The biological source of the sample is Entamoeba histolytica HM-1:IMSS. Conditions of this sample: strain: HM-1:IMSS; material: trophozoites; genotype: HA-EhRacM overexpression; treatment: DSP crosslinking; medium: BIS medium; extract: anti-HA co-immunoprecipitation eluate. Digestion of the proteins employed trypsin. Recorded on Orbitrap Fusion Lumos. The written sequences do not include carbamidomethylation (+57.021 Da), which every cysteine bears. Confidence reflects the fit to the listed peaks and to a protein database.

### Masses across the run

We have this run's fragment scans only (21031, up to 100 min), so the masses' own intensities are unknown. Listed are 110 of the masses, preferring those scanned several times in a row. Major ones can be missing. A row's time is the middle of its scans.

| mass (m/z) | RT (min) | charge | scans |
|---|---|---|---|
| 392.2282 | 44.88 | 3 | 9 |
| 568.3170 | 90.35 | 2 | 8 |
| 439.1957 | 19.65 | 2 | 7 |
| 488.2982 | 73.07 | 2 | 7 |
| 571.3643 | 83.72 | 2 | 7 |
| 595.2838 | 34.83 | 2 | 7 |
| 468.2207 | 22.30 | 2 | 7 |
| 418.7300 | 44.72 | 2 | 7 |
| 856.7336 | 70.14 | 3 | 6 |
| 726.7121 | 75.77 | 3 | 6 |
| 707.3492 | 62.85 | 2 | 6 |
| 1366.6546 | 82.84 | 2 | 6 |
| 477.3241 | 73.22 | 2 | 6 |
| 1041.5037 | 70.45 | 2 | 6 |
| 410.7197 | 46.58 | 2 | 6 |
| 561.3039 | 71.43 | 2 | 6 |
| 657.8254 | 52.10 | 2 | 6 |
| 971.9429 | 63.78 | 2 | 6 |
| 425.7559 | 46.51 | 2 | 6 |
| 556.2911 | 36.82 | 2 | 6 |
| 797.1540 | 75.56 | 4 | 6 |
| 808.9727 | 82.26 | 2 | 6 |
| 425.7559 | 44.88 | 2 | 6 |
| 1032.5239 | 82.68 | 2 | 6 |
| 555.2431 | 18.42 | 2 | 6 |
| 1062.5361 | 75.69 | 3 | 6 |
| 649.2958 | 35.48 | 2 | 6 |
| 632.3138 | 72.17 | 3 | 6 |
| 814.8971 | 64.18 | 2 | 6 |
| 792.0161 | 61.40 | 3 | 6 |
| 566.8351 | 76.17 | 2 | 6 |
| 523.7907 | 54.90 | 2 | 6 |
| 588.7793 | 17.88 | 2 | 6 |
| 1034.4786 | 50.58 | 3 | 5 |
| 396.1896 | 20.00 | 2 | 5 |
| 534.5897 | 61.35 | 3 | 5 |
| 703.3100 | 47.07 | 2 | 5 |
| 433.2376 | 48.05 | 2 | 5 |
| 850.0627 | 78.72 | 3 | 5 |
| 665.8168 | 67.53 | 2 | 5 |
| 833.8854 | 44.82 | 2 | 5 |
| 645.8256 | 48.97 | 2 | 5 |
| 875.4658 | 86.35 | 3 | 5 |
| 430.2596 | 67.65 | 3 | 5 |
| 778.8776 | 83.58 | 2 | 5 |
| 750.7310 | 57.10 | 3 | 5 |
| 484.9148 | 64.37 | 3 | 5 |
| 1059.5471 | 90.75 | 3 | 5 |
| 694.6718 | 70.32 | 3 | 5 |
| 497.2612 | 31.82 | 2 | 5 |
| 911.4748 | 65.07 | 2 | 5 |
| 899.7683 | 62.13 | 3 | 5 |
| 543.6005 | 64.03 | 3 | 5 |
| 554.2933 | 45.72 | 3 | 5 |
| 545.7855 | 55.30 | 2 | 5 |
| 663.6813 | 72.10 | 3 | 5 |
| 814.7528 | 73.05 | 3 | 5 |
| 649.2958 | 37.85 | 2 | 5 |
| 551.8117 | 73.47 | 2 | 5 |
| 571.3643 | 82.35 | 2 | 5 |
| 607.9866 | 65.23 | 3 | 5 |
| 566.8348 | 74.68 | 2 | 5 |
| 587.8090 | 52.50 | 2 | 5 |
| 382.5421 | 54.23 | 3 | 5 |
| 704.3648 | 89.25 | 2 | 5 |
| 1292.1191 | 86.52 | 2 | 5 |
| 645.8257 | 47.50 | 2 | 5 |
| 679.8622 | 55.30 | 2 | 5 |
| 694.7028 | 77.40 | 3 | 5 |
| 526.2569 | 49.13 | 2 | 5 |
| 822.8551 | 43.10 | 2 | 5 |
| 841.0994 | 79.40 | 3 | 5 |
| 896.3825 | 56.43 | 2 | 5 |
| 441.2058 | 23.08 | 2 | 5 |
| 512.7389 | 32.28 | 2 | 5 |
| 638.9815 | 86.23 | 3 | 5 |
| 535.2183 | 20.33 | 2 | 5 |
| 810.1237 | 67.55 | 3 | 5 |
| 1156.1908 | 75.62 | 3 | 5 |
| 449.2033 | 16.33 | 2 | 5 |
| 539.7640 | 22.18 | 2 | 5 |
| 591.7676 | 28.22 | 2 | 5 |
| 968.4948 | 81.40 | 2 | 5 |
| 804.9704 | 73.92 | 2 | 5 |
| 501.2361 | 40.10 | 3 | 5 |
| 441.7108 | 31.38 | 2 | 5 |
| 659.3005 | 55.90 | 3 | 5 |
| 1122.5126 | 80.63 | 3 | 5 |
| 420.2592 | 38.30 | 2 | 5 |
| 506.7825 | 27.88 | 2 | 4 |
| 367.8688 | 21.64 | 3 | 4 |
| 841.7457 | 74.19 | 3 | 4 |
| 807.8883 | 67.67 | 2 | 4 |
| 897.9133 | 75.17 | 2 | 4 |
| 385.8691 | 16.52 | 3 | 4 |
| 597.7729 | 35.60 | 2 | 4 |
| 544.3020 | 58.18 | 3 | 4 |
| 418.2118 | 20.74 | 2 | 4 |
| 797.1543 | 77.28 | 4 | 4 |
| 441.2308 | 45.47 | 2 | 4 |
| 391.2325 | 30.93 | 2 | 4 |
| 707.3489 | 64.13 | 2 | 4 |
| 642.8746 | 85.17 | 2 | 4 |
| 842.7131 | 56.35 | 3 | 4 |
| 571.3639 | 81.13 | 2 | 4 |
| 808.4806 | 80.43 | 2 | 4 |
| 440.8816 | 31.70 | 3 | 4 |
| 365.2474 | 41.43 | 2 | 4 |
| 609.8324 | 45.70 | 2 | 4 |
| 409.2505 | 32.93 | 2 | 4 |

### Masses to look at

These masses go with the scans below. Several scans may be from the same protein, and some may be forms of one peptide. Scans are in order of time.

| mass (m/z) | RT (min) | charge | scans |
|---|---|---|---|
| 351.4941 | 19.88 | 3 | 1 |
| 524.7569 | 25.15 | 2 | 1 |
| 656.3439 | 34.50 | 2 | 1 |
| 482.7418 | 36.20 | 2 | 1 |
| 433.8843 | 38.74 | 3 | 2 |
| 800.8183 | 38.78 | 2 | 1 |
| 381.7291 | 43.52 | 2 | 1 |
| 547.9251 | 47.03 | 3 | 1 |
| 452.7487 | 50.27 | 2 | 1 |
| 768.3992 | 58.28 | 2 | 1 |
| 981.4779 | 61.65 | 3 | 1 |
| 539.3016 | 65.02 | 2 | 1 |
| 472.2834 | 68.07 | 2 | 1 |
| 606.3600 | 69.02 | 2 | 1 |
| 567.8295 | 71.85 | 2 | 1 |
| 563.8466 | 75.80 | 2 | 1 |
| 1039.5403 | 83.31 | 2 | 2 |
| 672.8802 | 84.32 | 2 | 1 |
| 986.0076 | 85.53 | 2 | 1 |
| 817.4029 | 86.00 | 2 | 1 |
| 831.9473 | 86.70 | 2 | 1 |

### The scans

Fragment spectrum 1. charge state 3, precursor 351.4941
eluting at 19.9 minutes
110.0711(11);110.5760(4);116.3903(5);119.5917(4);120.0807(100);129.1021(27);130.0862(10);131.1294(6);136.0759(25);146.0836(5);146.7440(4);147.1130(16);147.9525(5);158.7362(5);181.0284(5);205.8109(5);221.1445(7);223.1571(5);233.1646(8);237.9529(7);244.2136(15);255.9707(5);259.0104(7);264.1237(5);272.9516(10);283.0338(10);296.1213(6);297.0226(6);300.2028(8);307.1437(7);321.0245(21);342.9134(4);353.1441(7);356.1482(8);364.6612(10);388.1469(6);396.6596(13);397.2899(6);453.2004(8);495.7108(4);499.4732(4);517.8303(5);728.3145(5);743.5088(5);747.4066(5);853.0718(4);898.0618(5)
Fragment ions:
mz,ion
147.1130,y1
307.1437,y2
296.1213,y4^2
353.1441,y5^2
396.6596,y6^2
453.2004,y7^2
129.1021,y1-H2O
130.0862,y1-NH3
264.1237,y4-CH4SO^2
388.1469,y6-NH3^2
728.3145,b6-H2O
364.6612,b6-H2O^2
233.1646,a2
110.0711,immonium H
120.0807,immonium F
Matches: {"FLSNHM[Oxidation]CK": "99%"}
Source protein: VWFA domain-containing protein (EHI_001100, C4M1J0)

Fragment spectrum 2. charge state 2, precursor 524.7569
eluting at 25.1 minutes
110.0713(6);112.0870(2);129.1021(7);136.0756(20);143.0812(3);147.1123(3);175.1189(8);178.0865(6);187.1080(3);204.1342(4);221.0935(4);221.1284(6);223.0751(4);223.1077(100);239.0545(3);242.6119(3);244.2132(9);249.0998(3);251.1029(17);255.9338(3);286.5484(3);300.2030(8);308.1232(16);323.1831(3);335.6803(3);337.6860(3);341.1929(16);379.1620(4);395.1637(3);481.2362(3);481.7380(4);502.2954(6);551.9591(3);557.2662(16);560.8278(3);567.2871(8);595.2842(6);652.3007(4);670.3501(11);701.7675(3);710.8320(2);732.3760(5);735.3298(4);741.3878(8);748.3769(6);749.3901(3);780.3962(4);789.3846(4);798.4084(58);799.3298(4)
Fragment ions:
mz,ion
147.1123,y1
204.1342,y2
341.1929,y3
557.2662,y5
670.3501,y6
335.6803,y6^2
741.3878,y7
798.4084,y8
481.2362,y9^2
251.1029,b2
308.1232,b3
379.1620,b4
129.1021,y1-H2O
187.1080,y2-NH3
323.1831,y3-H2O
780.3962,y8-H2O
223.1077,a2
221.0935,int(YG)
110.0713,immonium H
136.0756,immonium Y
Matches: {"SYGALSEHGK": "99%"}
Source protein: VWFA domain-containing protein (EHI_001100, C4M1J0)

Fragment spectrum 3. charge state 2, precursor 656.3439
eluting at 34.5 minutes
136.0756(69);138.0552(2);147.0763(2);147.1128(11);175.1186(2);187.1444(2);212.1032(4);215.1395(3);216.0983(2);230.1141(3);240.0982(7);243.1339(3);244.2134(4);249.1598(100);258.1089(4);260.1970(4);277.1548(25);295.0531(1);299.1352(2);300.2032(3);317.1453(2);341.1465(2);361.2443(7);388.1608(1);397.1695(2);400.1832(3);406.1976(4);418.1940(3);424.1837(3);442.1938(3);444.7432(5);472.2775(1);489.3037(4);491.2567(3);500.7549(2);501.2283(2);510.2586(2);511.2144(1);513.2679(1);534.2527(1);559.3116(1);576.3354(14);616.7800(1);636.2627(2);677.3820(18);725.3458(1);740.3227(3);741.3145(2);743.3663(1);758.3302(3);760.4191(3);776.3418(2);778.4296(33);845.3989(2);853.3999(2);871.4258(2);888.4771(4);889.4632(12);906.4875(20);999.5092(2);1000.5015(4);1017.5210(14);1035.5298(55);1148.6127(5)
Fragment ions:
mz,ion
147.1128,y1
260.1970,y2
361.2443,y3
489.3037,y4
576.3354,y5
677.3820,y6
778.4296,y7
906.4875,y8
1035.5298,y9
1148.6127,y10
277.1548,b2
406.1976,b3
534.2527,b4
472.2775,y4-NH3
559.3116,y5-NH3
760.4191,y7-H2O
888.4771,y8-H2O
889.4632,y8-NH3
444.7432,y8-H2O^2
1017.5210,y9-H2O
249.1598,a2
187.1444,int(TI-CO)
212.1032,int(QT-H2O)
215.1395,int(TI)
216.0983,int(SQ)
230.1141,int(QT)
240.0982,int(EQ-H2O)
243.1339,int(IE)
258.1089,int(EQ)
299.1352,int(TSQ-H2O)
317.1453,int(TSQ)
418.1940,int(QTTS)
136.0756,immonium Y
Matches: {"YIEQTTSQTIK": "99%"}
Source protein: VWFA domain-containing protein (EHI_001100, C4M1J0)

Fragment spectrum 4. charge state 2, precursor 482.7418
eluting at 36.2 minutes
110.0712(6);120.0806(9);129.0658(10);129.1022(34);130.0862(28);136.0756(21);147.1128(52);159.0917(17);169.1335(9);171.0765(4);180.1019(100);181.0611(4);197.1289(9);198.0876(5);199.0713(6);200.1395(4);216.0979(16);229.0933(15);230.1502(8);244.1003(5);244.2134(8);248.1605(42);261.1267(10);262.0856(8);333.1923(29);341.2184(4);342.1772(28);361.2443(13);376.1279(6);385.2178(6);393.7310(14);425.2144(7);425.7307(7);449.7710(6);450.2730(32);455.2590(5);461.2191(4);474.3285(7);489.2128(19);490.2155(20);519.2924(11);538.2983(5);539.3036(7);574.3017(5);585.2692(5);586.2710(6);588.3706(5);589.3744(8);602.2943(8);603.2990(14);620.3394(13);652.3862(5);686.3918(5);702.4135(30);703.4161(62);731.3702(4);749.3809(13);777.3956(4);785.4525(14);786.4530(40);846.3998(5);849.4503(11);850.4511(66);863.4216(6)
Fragment ions:
mz,ion
147.1128,y1
333.1923,y2
519.2924,y4
620.3394,y5
749.3809,y6
863.4216,y7
216.0979,b2
129.1022,y1-H2O
130.0862,y1-NH3
731.3702,y6-H2O
846.3998,y7-NH3
198.0876,b2-H2O
199.0713,b2-NH3
159.0917,immonium W
Matches: {"TNETSVWK": "99%"}
Source protein: Wntless-like transmembrane domain-containing protein (EHI_142960, C4M6D2)
Likely interfering peptide: IM[Oxidation]NNLITK, 2+, precursor 481.77. Ions: y2 248.1605, b2 261.1267, y3 361.2443, y4 474.3285, b4 489.2128, y5 588.3706, b5 602.2943, y6 702.4135, y7 849.4503

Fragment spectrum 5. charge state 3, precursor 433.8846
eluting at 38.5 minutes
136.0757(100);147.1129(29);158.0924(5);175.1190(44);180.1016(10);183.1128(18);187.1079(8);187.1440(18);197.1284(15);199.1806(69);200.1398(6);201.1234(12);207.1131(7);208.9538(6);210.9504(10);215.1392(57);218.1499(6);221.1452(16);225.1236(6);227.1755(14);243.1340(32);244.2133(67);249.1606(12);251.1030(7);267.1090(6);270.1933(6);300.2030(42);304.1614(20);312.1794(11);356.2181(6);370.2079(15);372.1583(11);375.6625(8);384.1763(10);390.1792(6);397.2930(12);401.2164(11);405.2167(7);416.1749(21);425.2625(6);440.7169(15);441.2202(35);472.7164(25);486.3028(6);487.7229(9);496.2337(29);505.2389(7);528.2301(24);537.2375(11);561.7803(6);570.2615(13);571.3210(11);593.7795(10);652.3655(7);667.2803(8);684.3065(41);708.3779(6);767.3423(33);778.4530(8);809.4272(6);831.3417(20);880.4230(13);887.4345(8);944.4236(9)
Fragment ions:
mz,ion
175.1190,y1
304.1614,y2
441.2202,y3
570.2615,y4
684.3065,y5
831.3417,y6
416.1749,y6^2
944.4236,y7
472.7164,y7^2
537.2375,y8^2
593.7795,y9^2
227.1755,b2
356.2181,b3
158.0924,y1-NH3
667.2803,y5-NH3
767.3423,y6-CH4SO
384.1763,y6-CH4SO^2
880.4230,y7-CH4SO
440.7169,y7-CH4SO^2
505.2389,y8-CH4SO^2
528.2301,y8-H2O^2
561.7803,y9-CH4SO^2
199.1806,a2
Matches: {"LLELM[Oxidation]NEHER": "99%"}
Source protein: Phosphatidylinositol-glycan biosynthesis class O protein, putative (EHI_035390, C4LXX0)

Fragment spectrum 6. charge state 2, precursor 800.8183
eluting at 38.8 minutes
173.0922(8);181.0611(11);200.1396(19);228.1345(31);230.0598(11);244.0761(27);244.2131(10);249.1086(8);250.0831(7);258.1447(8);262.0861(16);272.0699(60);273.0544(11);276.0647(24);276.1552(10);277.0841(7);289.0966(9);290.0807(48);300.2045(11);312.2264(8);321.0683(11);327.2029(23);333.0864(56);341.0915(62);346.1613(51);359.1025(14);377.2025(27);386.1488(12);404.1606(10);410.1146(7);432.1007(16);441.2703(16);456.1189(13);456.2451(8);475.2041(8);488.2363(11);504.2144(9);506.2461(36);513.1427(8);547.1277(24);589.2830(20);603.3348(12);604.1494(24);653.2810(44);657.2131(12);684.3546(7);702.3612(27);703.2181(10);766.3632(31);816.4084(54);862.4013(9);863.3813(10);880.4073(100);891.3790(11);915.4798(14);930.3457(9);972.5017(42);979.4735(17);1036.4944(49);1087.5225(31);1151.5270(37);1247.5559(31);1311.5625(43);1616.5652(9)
Fragment ions:
mz,ion
276.1552,y2
377.2025,y3
506.2461,y4
653.2810,y5
766.3632,y6
880.4073,y7
979.4735,y8
1036.4944,y9
1151.5270,y10
1311.5625,y11
290.0807,b2
258.1447,y2-H2O
488.2363,y4-H2O
589.2830,y5-CH4SO
702.3612,y6-CH4SO
816.4084,y7-CH4SO
862.4013,y7-H2O
863.3813,y7-NH3
915.4798,y8-CH4SO
972.5017,y9-CH4SO
1087.5225,y10-CH4SO
1247.5559,y11-CH4SO
272.0699,b2-H2O
432.1007,b3-H2O
547.1277,b4-H2O
604.1494,b5-H2O
703.2181,b6-H2O
930.3457,b8-H2O
262.0861,a2
200.1396,int(NL-CO)
228.1345,int(NL)
276.0647,int(CD)
277.0841,int(M[Oxidation]E)
321.0683,int(CC)
327.2029,int(VNL)
333.0864,int(CDG)
504.2144,int(NLM[Oxidation]E)
Matches: {"ECCDGVNLM[Oxidation]ETEK": "99%"}
Source protein: Wntless-like transmembrane domain-containing protein (EHI_142960, C4M6D2)

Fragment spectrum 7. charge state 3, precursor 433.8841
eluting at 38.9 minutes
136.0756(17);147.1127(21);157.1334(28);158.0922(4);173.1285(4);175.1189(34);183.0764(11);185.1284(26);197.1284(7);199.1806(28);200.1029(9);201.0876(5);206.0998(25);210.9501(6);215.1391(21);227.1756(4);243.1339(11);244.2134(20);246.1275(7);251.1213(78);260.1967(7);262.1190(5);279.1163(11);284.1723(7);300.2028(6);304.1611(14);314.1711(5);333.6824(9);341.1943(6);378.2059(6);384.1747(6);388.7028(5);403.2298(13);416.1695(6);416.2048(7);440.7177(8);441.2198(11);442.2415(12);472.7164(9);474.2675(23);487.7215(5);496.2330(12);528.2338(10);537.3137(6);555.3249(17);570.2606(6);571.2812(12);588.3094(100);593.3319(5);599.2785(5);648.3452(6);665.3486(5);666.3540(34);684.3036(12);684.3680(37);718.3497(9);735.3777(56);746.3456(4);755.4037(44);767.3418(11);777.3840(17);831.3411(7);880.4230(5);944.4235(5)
The same precursor as scan 5 and at about the same time. The peaks in common include that scan's y2, y3, y4, y5, y6, y6^2, y7 and y7^2.
Fragment ions:
mz,ion
175.1189,y1
304.1611,y2
441.2198,y3
570.2606,y4
684.3036,y5
831.3411,y6
416.1695,y6^2
944.4235,y7
472.7164,y7^2
227.1756,b2
158.0922,y1-NH3
767.3418,y6-CH4SO
384.1747,y6-CH4SO^2
880.4230,y7-CH4SO
440.7177,y7-CH4SO^2
528.2338,y8-H2O^2
199.1806,a2
Matches: {"LLELM[Oxidation]NEHER": "99%"}
Source protein: Phosphatidylinositol-glycan biosynthesis class O protein, putative (EHI_035390, C4LXX0)
Likely interfering peptide: MFNAVER, 2+, precursor 433.71. Ions: b2 279.1163, y3 403.2298, y4 474.2675, y5 588.3094, y6 735.3777

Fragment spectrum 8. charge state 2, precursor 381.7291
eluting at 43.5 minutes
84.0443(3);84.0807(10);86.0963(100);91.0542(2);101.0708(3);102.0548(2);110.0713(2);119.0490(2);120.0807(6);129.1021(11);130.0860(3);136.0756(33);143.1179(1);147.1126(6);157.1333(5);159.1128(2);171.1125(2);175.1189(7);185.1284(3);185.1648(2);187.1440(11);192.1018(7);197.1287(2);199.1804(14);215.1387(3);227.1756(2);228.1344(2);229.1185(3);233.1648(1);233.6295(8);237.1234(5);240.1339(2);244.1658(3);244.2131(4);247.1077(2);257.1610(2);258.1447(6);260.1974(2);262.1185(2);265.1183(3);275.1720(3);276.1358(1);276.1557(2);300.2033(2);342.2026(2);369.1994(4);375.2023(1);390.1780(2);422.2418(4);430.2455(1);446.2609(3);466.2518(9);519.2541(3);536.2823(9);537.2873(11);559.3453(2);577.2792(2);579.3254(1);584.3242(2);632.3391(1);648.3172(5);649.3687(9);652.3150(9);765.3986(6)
Fragment ions:
mz,ion
147.1126,y1
422.2418,y4
536.2823,y5
649.3687,y6
227.1756,b2
129.1021,y1-H2O
130.0860,y1-NH3
519.2541,y5-NH3
632.3391,y6-NH3
199.1804,a2
228.1344,int(IN)
276.1358,int(GFA)
390.1780,int(NGFA)
84.0807,immonium K-NH3
86.0963,immonium L/I
120.0807,immonium F
Matches: {"LINGFAK": "65%", "anything else": "35%"}
Source protein: Chromo domain-containing protein (EHI_051770, C4LY72), if the peptide is right
Likely interfering peptide: YTILDAPGHR, 3+, precursor 381.54. Ions: y1 175.1189, b2 265.1183, y3 369.1994, y4 466.2518, y5 537.2873, y6 652.3150, y7 765.3986

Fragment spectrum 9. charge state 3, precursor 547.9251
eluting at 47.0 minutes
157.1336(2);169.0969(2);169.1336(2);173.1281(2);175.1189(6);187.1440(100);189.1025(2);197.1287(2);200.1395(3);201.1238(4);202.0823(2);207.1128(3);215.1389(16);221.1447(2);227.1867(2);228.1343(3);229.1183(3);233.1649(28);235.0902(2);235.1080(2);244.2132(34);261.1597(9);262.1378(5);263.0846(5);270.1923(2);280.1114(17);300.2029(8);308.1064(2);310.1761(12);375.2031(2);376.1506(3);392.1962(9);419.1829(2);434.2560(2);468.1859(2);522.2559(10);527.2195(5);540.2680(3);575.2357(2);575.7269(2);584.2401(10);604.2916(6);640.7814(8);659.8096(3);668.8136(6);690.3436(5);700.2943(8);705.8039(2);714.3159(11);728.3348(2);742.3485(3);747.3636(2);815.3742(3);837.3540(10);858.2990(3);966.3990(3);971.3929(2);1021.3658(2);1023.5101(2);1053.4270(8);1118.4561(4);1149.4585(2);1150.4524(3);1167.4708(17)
Fragment ions:
mz,ion
310.1761,y2
540.2680,y4
700.2943,y5
837.3540,y6
419.1829,y6^2
966.3990,y7
1053.4270,y8
527.2195,y8^2
1167.4708,y9
584.2401,y9^2
640.7814,y10^2
714.3159,y11^2
215.1389,b2
522.2559,y4-H2O
1149.4585,y9-H2O
1150.4524,y9-NH3
575.2357,y9-H2O^2
575.7269,y9-NH3^2
705.8039,y11-NH3^2
197.1287,b2-H2O
187.1440,a2
200.1395,int(IN-CO)
202.0823,int(NS)
228.1343,int(IN)
233.1649,int(LF-CO)
261.1597,int(LF)
375.2031,int(FIN)
468.1859,int(NSEH)
Matches: {"TLFINSEHCTEYK": "99%"}
Source protein: VWFA domain-containing protein (EHI_001100, C4M1J0)

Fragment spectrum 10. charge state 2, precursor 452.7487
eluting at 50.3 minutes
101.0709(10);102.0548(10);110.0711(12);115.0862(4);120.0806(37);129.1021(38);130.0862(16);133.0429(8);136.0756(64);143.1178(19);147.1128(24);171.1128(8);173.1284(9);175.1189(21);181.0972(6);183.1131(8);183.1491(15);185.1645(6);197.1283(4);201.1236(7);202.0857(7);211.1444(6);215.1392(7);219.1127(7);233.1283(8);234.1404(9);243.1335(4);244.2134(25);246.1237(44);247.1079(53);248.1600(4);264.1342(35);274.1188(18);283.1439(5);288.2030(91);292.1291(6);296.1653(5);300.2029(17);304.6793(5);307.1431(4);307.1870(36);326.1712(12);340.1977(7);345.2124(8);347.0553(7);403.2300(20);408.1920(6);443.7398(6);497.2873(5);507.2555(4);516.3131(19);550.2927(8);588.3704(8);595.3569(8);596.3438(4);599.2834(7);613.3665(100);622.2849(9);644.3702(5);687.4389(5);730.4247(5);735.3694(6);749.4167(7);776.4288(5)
Fragment ions:
mz,ion
175.1189,y1
288.2030,y2
403.2300,y3
516.3131,y4
613.3665,y5
307.1870,y5^2
776.4288,y6
292.1291,b2
595.3569,y5-H2O
596.3438,y5-NH3
274.1188,b2-H2O
599.2834,b5-H2O
101.0709,a1
264.1342,a2
443.7398,p-H2O^2
183.1491,int(PI-CO)
211.1444,int(PI)
326.1712,int(PID)
136.0756,immonium Y
Matches: {"QYPIDIR": "99%"}
Source protein: Wntless-like transmembrane domain-containing protein (EHI_142960, C4M6D2)

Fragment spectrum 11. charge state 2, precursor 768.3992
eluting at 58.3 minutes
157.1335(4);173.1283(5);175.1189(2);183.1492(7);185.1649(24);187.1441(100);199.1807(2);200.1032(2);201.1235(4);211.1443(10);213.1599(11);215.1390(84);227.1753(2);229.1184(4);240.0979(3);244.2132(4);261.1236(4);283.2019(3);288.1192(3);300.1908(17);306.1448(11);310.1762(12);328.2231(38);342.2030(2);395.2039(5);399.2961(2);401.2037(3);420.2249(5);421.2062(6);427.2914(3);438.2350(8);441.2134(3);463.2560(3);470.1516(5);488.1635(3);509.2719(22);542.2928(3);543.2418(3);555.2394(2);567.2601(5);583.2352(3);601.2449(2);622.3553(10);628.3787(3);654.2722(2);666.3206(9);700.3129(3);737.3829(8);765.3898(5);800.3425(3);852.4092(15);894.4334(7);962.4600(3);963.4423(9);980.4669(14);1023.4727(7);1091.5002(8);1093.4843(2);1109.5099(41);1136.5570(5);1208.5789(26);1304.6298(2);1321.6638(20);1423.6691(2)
Fragment ions:
mz,ion
310.1762,y2
438.2350,y3
509.2719,y4
622.3553,y5
737.3829,y6
852.4092,y7
980.4669,y8
1109.5099,y9
1208.5789,y10
1321.6638,y11
215.1390,b2
328.2231,b3
427.2914,b4
420.2249,y3-H2O
421.2062,y3-NH3
962.4600,y8-H2O
963.4423,y8-NH3
1091.5002,y9-H2O
1304.6298,y11-NH3
187.1441,a2
399.2961,a4
185.1649,int(LV-CO)
199.1807,int(IL-CO)
200.1032,int(AQ)
201.1235,int(VE-CO)
213.1599,int(LV)
227.1753,int(IL)
229.1184,int(VE)
342.2030,int(LVE)
488.1635,int(EQDD)
Matches: {"TILVEQDDIAQYK": "99%"}
Source protein: Wntless-like transmembrane domain-containing protein (EHI_142960, C4M6D2)
Likely interfering peptide: ITGELEEVGVDYGR, 2+, precursor 768.88. Ions: y1 175.1189, y3 395.2039, b4 401.2037, y6 666.3206, y7 765.3898, y8 894.4334, y9 1023.4727, y10 1136.5570, y13 1423.6691

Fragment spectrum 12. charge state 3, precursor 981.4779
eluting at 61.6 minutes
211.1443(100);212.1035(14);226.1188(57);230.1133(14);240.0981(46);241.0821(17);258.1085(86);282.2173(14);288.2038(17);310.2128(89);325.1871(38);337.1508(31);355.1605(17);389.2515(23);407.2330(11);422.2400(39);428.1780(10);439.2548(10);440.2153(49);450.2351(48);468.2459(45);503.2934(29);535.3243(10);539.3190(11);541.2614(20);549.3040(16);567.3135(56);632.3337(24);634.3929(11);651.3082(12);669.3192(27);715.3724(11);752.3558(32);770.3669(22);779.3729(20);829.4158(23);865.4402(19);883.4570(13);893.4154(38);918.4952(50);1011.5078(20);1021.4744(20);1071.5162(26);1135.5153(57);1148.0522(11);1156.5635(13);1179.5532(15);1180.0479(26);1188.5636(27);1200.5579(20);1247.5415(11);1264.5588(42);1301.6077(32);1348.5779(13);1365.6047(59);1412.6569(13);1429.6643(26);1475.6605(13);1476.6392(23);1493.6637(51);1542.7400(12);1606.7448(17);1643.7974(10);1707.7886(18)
Fragment ions:
mz,ion
288.2038,y2
389.2515,y3
503.2934,y4
632.3337,y5
779.3729,y6
893.4154,y7
1021.4744,y8
1135.5153,y9
1264.5588,y10
1365.6047,y11
1493.6637,y12
1606.7448,y13
1707.7886,y14
1188.5636,y20^2
258.1085,b2
355.1605,b3
468.2459,b4
567.3135,b5
715.3724,y6-CH4SO
829.4158,y7-CH4SO
1071.5162,y9-CH4SO
1200.5579,y10-CH4SO
1247.5415,y10-NH3
1301.6077,y11-CH4SO
1348.5779,y11-NH3
1429.6643,y12-CH4SO
1475.6605,y12-H2O
1476.6392,y12-NH3
1643.7974,y14-CH4SO
1156.5635,y20-CH4SO^2
1179.5532,y20-H2O^2
1180.0479,y20-NH3^2
240.0981,b2-H2O
241.0821,b2-NH3
337.1508,b3-H2O
450.2351,b4-H2O
549.3040,b5-H2O
230.1133,a2
539.3190,a5
211.1443,int(PI)
226.1188,int(QP)
310.2128,int(PIV)
325.1871,int(VPQ)
440.2153,int(PQVD)
535.3243,int(PIVPQ)
541.2614,int(PQVDT)
634.3929,int(PIVPQV)
669.3192,int(PQVDTQ)
Matches: {"EQPIVPQVDTQTLQTENQNM[Oxidation]ENTLR": "99%"}
Source protein: Wntless-like transmembrane domain-containing protein (EHI_142960, C4M6D2)

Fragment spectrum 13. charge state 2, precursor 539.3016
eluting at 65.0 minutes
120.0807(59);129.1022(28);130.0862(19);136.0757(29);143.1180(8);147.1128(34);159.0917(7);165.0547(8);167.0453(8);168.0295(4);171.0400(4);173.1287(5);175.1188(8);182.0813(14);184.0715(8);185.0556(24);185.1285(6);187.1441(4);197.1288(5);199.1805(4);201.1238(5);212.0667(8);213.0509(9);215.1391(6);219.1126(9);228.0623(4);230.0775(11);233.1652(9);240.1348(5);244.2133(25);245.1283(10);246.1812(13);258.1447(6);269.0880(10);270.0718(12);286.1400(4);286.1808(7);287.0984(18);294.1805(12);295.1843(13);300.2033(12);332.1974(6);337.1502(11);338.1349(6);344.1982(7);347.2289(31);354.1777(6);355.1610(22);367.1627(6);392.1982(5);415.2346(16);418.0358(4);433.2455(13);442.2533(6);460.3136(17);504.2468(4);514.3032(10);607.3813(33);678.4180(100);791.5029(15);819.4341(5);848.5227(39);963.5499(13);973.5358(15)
Fragment ions:
mz,ion
147.1128,y1
246.1812,y2
848.5227,y7
963.5499,y8
230.0775,b2
129.1022,y1-H2O
130.0862,y1-NH3
212.0667,b2-H2O
213.0509,b2-NH3
136.0757,immonium Y
Matches: {"NDPTIKYVK": "65%", "anything else": "35%"}
Source protein: Chromo domain-containing protein (EHI_051770, C4LY72), if the peptide is right

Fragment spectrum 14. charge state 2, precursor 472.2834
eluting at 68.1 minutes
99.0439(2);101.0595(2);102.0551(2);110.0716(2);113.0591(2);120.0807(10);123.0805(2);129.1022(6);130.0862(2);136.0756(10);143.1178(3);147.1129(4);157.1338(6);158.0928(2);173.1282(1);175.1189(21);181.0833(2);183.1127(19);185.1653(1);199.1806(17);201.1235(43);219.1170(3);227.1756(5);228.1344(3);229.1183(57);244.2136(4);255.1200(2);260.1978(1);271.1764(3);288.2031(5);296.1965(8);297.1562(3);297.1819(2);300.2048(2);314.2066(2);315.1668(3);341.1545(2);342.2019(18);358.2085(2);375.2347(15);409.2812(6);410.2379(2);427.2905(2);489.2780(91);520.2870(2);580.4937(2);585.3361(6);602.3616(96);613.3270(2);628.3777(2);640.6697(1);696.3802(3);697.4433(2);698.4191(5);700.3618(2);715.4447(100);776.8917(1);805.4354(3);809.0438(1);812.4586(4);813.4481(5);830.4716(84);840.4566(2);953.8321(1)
Fragment ions:
mz,ion
175.1189,y1
288.2031,y2
375.2347,y3
489.2780,y4
602.3616,y5
715.4447,y6
830.4716,y7
229.1183,b2
342.2019,b3
158.0928,y1-NH3
271.1764,y2-NH3
358.2085,y3-NH3
585.3361,y5-NH3
698.4191,y6-NH3
812.4586,y7-H2O
813.4481,y7-NH3
201.1235,a2
314.2066,a3
199.1806,int(LL-CO)
227.1756,int(LL)
228.1344,int(LN)
297.1562,int(LNS-H2O)
315.1668,int(LNS)
Matches: {"LDLLNSLR": "99%"}
Source protein: VWFA domain-containing protein (EHI_001100, C4M1J0)

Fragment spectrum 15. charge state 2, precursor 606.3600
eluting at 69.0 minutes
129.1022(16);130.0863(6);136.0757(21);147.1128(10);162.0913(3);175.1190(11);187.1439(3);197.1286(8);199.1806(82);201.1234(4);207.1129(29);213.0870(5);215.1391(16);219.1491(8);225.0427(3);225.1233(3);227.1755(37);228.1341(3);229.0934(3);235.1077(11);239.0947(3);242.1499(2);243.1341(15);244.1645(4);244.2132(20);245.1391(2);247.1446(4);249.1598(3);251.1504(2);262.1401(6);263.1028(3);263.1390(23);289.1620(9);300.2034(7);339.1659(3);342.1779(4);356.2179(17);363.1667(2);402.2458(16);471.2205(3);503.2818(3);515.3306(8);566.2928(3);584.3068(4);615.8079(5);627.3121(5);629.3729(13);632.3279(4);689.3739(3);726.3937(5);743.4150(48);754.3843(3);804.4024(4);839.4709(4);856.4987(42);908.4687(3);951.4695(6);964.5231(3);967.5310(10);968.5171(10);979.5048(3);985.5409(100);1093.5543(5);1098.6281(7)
Fragment ions:
mz,ion
175.1190,y1
289.1620,y2
402.2458,y3
515.3306,y4
629.3729,y5
743.4150,y6
856.4987,y7
985.5409,y8
1098.6281,y9
227.1755,b2
356.2179,b3
726.3937,y6-NH3
839.4709,y7-NH3
967.5310,y8-H2O
968.5171,y8-NH3
199.1806,a2
215.1391,int(IE-CO)
225.1233,int(IE-H2O)
228.1341,int(IN)
229.0934,int(NN)
243.1341,int(IE)
342.1779,int(INN)
471.2205,int(EINN)
Matches: {"LIEINNILNR": "99%"}
Source protein: Phosphatidylinositol-glycan biosynthesis class O protein, putative (EHI_035390, C4LXX0)
Likely interfering peptide: SFQILHNAYLEQIDK, 3+, precursor 606.99. Ions: y1 147.1128, b2 235.1077, y2 262.1401, b3 363.1667, y4 503.2818, y5 632.3279, y7 908.4687, y8 979.5048, y9 1093.5543

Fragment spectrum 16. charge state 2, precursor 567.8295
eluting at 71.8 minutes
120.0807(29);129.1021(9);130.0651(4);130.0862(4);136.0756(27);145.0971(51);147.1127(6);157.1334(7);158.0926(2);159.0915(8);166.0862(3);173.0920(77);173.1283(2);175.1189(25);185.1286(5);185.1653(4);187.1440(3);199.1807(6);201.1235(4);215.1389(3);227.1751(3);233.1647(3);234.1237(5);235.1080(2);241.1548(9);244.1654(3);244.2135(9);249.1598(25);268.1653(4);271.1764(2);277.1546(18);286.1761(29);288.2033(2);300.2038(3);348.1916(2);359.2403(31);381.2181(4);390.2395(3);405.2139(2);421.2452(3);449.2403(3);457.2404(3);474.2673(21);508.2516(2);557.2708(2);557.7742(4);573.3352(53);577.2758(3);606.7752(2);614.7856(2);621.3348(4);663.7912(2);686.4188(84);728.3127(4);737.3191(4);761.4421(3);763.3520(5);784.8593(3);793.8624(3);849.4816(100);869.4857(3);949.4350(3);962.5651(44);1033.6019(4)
Fragment ions:
mz,ion
175.1189,y1
288.2033,y2
359.2403,y3
474.2673,y4
573.3352,y5
686.4188,y6
849.4816,y7
962.5651,y8
1033.6019,y9
173.0920,b2
286.1761,b3
449.2403,b4
158.0926,y1-NH3
271.1764,y2-NH3
457.2404,y4-NH3
268.1653,b3-H2O
145.0971,a2
421.2452,a4
157.1334,int(AL-CO)
185.1286,int(AL)
249.1598,int(LY-CO)
277.1546,int(LY)
348.1916,int(ALY)
390.2395,int(LYL)
136.0756,immonium Y
Matches: {"TALYLVDALR": "99%"}
Source protein: Phosphatidylinositol-glycan biosynthesis class O protein, putative (EHI_035390, C4LXX0)

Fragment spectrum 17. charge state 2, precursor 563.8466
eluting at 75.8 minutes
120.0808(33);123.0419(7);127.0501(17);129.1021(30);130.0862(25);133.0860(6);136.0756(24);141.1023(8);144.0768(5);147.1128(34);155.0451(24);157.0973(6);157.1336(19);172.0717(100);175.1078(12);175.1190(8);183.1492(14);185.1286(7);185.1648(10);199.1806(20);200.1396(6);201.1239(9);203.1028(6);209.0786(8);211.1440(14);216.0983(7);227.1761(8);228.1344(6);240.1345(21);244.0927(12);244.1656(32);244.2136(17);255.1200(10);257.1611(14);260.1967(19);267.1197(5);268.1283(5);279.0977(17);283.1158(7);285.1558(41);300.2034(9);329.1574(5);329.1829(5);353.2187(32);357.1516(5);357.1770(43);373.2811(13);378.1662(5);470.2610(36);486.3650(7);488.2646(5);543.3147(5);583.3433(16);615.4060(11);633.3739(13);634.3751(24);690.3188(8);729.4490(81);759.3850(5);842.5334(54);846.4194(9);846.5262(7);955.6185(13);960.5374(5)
Fragment ions:
mz,ion
147.1128,y1
260.1967,y2
373.2811,y3
486.3650,y4
615.4060,y5
729.4490,y6
842.5334,y7
955.6185,y8
172.0717,b2
285.1558,b3
129.1021,y1-H2O
130.0862,y1-NH3
155.0451,b2-NH3
268.1283,b3-NH3
144.0768,a2
257.1611,a3
199.1806,int(LI-CO)
200.1396,int(NL-CO)
216.0983,int(NE-CO)
227.1761,int(LI)
228.1344,int(NL)
244.0927,int(NE)
357.1770,int(INE)
470.2610,int(LINE)
Matches: {"GNLINELLIK": "99%"}
Source protein: Uncharacterized protein (EHI_156090, C4M8L1)

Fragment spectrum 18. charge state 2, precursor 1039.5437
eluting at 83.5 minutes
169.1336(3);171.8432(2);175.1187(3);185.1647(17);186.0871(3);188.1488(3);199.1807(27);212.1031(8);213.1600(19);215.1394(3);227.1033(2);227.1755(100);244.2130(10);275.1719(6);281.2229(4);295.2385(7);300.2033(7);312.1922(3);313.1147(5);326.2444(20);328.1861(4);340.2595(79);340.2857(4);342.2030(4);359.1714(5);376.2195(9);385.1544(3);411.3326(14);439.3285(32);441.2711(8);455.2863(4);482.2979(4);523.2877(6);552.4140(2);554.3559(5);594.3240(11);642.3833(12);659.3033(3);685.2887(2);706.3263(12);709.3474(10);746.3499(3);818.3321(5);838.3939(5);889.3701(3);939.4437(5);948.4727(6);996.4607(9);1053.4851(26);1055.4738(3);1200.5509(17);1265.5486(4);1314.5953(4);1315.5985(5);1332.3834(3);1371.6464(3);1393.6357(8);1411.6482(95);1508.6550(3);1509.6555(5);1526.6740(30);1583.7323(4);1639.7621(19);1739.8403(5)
Fragment ions:
mz,ion
275.1719,y3
376.2195,y4
523.2877,y5
594.3240,y6
709.3474,y7
838.3939,y8
939.4437,y9
996.4607,y10
1053.4851,y11
1200.5509,y12
1314.5953,y13
1411.6482,y14
706.3263,y14^2
1526.6740,y15
1639.7621,y16
227.1755,b2
340.2595,b3
439.3285,b4
552.4140,b5
1393.6357,y14-H2O
1508.6550,y15-H2O
1509.6555,y15-NH3
199.1807,a2
411.3326,a4
185.1647,int(LV-CO)
212.1031,int(PN)
213.1600,int(LV)
326.2444,int(LLV)
328.1861,int(VID)
359.1714,int(PNF)
441.2711,int(LVID)
1315.5985,y13 iso1
Matches: {"ILLVIDPNFGGTEDAFTGAK": "99%"}
Source protein: VWFA domain-containing protein (EHI_001100, C4M1J0)

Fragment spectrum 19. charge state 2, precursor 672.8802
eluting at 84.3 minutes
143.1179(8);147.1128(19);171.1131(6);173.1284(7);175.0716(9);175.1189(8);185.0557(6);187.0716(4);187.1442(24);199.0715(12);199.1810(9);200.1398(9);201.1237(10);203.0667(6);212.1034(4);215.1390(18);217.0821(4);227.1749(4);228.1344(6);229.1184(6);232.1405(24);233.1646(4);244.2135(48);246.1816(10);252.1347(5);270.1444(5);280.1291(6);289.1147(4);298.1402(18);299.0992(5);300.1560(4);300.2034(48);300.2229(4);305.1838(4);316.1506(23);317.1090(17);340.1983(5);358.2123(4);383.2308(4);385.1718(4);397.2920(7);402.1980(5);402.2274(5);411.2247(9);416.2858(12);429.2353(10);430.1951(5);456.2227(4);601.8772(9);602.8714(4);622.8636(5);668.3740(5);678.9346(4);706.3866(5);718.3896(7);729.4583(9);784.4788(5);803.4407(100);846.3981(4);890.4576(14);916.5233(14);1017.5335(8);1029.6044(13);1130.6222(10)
Fragment ions:
mz,ion
175.1189,y1
232.1405,y2
706.3866,y6
803.4407,y7
402.2274,y7^2
916.5233,y8
1029.6044,y9
217.0821,b2
316.1506,b3
429.2353,b4
199.0715,b2-H2O
298.1402,b3-H2O
411.2247,b4-H2O
358.2123,int(LPF)
Matches: {"ESVLLPFLVDGR": "99%"}
Source protein: DEAD/DEAH box helicase, putative (EHI_134610, C4M010)

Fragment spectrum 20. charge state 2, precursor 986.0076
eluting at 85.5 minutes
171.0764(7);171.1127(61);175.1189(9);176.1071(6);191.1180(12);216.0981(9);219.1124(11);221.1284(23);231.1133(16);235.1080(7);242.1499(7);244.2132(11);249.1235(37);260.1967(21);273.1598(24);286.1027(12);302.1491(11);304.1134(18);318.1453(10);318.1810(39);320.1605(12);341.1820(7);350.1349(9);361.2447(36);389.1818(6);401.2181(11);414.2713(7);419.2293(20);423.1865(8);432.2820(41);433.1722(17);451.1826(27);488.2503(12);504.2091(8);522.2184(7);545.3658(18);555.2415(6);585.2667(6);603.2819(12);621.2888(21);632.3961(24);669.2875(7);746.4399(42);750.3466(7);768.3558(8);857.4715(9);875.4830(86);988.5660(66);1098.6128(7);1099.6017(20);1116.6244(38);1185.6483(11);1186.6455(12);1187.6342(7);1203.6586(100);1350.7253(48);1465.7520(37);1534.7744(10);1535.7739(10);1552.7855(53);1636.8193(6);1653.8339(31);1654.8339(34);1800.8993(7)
Fragment ions:
mz,ion
260.1967,y2
361.2447,y3
432.2820,y4
545.3658,y5
632.3961,y6
746.4399,y7
875.4830,y8
988.5660,y9
1116.6244,y10
1203.6586,y11
1350.7253,y12
1465.7520,y13
1552.7855,y14
1653.8339,y15
1800.8993,y16
171.1127,b2
318.1810,b3
419.2293,b4
621.2888,b6
768.3558,b7
414.2713,y4-H2O
857.4715,y8-H2O
1098.6128,y10-H2O
1099.6017,y10-NH3
1185.6483,y11-H2O
1534.7744,y14-H2O
1636.8193,y15-NH3
401.2181,b4-H2O
488.2503,b5-H2O
603.2819,b6-H2O
750.3466,b7-H2O
191.1180,int(AF-CO)
216.0981,int(SQ)
219.1124,int(AF)
221.1284,int(FT-CO)
231.1133,int(FT-H2O)
235.1080,int(FS)
242.1499,int(QI)
249.1235,int(FT)
286.1027,int(TSD-H2O)
302.1491,int(AFT-H2O)
304.1134,int(TSD)
320.1605,int(AFT)
350.1349,int(SDF)
451.1826,int(FTSD)
1186.6455,y11-H2O iso1
1535.7739,y14-H2O iso1
1654.8339,y15 iso1
Matches: {"VAFTSDFSQIENSLATLK": "99%"}
Source protein: VWFA domain-containing protein (EHI_001100, C4M1J0)

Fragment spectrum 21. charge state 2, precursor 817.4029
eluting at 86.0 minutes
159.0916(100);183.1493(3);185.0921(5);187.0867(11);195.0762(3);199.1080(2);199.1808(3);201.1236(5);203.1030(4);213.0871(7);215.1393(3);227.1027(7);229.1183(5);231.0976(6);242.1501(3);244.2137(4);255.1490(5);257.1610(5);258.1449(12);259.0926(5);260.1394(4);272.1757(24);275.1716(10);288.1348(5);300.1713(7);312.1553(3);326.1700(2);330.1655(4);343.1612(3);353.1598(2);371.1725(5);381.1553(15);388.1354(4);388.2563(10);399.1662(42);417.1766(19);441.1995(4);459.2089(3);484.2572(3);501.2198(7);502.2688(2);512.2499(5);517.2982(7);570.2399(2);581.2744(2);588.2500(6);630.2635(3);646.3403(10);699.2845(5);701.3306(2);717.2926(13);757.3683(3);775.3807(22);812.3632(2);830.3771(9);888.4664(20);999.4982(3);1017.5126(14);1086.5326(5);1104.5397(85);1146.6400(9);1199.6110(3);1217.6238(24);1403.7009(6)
Fragment ions:
mz,ion
275.1716,y2
388.2563,y3
517.2982,y4
646.3403,y5
775.3807,y6
888.4664,y7
1017.5126,y8
1104.5397,y9
1217.6238,y10
1403.7009,y11
231.0976,b2
417.1766,b3
257.1610,y2-H2O
258.1449,y2-NH3
757.3683,y6-H2O
999.4982,y8-H2O
1086.5326,y9-H2O
1199.6110,y10-H2O
213.0871,b2-H2O
399.1662,b3-H2O
512.2499,b4-H2O
203.1030,a2
201.1236,int(IS)
242.1501,int(IQ)
259.0926,int(EE)
260.1394,int(TW-CO)
272.1757,int(WI-CO)
288.1348,int(TW)
300.1713,int(WI)
312.1553,int(ISE-H2O)
330.1655,int(ISE)
388.1354,int(EEE)
459.2089,int(SEIE)
501.2198,int(EIEE)
159.0916,immonium W
Matches: {"ETWISEIEEEIQK": "99%"}
Source protein: Phosphatidylinositol-glycan biosynthesis class O protein, putative (EHI_035390, C4LXX0)

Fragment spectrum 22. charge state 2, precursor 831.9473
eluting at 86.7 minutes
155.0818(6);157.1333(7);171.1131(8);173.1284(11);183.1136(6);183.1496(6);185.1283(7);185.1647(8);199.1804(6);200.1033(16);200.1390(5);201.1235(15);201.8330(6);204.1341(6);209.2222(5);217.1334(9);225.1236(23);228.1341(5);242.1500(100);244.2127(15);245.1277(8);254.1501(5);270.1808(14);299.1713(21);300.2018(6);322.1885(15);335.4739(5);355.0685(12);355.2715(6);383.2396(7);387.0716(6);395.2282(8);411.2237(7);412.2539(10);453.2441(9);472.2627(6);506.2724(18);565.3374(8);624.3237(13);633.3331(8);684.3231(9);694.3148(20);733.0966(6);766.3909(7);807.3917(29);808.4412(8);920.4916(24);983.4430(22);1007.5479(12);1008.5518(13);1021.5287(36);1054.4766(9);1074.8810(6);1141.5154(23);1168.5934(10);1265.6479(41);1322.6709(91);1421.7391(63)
Fragment ions:
mz,ion
322.1885,y2
694.3148,y5
807.3917,y6
920.4916,y7
1021.5287,y8
1168.5934,y9
1265.6479,y10
633.3331,y10^2
1322.6709,y11
1421.7391,y12
242.1500,b2
624.3237,y10-H2O^2
766.3909,y13-H2O^2
225.1236,b2-NH3
155.0818,int(GP)
200.1390,int(QV-CO)
217.1334,int(PF-CO)
228.1341,int(QV)
245.1277,int(PF)
254.1501,int(VGP)
Matches: {"LQVGPFTLLNEEFR": "99%"}
Source protein: Wntless-like transmembrane domain-containing protein (EHI_142960, C4M6D2)

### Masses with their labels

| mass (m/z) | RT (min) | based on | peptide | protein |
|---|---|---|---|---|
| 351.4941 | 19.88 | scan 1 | FLSNHM[Oxidation]CK | VWFA domain-containing protein (C4M1J0) |
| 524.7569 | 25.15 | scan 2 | SYGALSEHGK | VWFA domain-containing protein (C4M1J0) |
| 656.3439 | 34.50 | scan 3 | YIEQTTSQTIK | VWFA domain-containing protein (C4M1J0) |
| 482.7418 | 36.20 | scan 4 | TNETSVWK | Wntless-like transmembrane domain-containing protein (C4M6D2) |
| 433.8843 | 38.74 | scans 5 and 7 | LLELM[Oxidation]NEHER | Phosphatidylinositol-glycan biosynthesis class O protein, putative (C4LXX0) |
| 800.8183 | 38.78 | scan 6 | ECCDGVNLM[Oxidation]ETEK | Wntless-like transmembrane domain-containing protein (C4M6D2) |
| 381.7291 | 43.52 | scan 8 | LINGFAK (uncertain) | Chromo domain-containing protein (C4LY72), if the peptide is right |
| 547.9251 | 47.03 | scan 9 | TLFINSEHCTEYK | VWFA domain-containing protein (C4M1J0) |
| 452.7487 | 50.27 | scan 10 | QYPIDIR | Wntless-like transmembrane domain-containing protein (C4M6D2) |
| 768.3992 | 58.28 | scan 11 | TILVEQDDIAQYK | Wntless-like transmembrane domain-containing protein (C4M6D2) |
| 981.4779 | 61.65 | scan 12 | EQPIVPQVDTQTLQTENQNM[Oxidation]ENTLR | Wntless-like transmembrane domain-containing protein (C4M6D2) |
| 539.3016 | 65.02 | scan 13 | NDPTIKYVK (uncertain) | Chromo domain-containing protein (C4LY72), if the peptide is right |
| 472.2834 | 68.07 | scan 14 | LDLLNSLR | VWFA domain-containing protein (C4M1J0) |
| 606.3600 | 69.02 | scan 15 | LIEINNILNR | Phosphatidylinositol-glycan biosynthesis class O protein, putative (C4LXX0) |
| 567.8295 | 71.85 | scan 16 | TALYLVDALR | Phosphatidylinositol-glycan biosynthesis class O protein, putative (C4LXX0) |
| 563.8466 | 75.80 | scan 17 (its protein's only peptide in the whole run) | GNLINELLIK | Uncharacterized protein (C4M8L1) (rests on one peptide) |
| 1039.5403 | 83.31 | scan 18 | ILLVIDPNFGGTEDAFTGAK | VWFA domain-containing protein (C4M1J0) |
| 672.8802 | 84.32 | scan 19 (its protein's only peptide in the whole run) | ESVLLPFLVDGR | DEAD/DEAH box helicase, putative (C4M010) (rests on one peptide) |
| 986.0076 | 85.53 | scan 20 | VAFTSDFSQIENSLATLK | VWFA domain-containing protein (C4M1J0) |
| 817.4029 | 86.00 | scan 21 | ETWISEIEEEIQK | Phosphatidylinositol-glycan biosynthesis class O protein, putative (C4LXX0) |
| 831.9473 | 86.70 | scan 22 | LQVGPFTLLNEEFR | Wntless-like transmembrane domain-containing protein (C4M6D2) |

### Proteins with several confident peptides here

- Scans 1, 2, 3, 9, 14, 18 and 20: 7 peptides of VWFA domain-containing protein (EHI_001100, C4M1J0). These scans cover residues 108-120, 153-162, 168-178, 186-213, 239-256 and 368-375 of its 489 residues.
- Scans 4, 6, 10, 11, 12 and 22: 6 peptides of Wntless-like transmembrane domain-containing protein (EHI_142960, C4M6D2). These scans cover residues 12-36, 87-94, 106-118, 121-134, 173-179 and 483-495 of its 518 residues.
- Scans 5, 7, 15, 16 and 21: 4 peptides of Phosphatidylinositol-glycan biosynthesis class O protein, putative (EHI_035390, C4LXX0). These scans cover residues 71-80, 257-266, 389-401 and 416-425 of its 870 residues.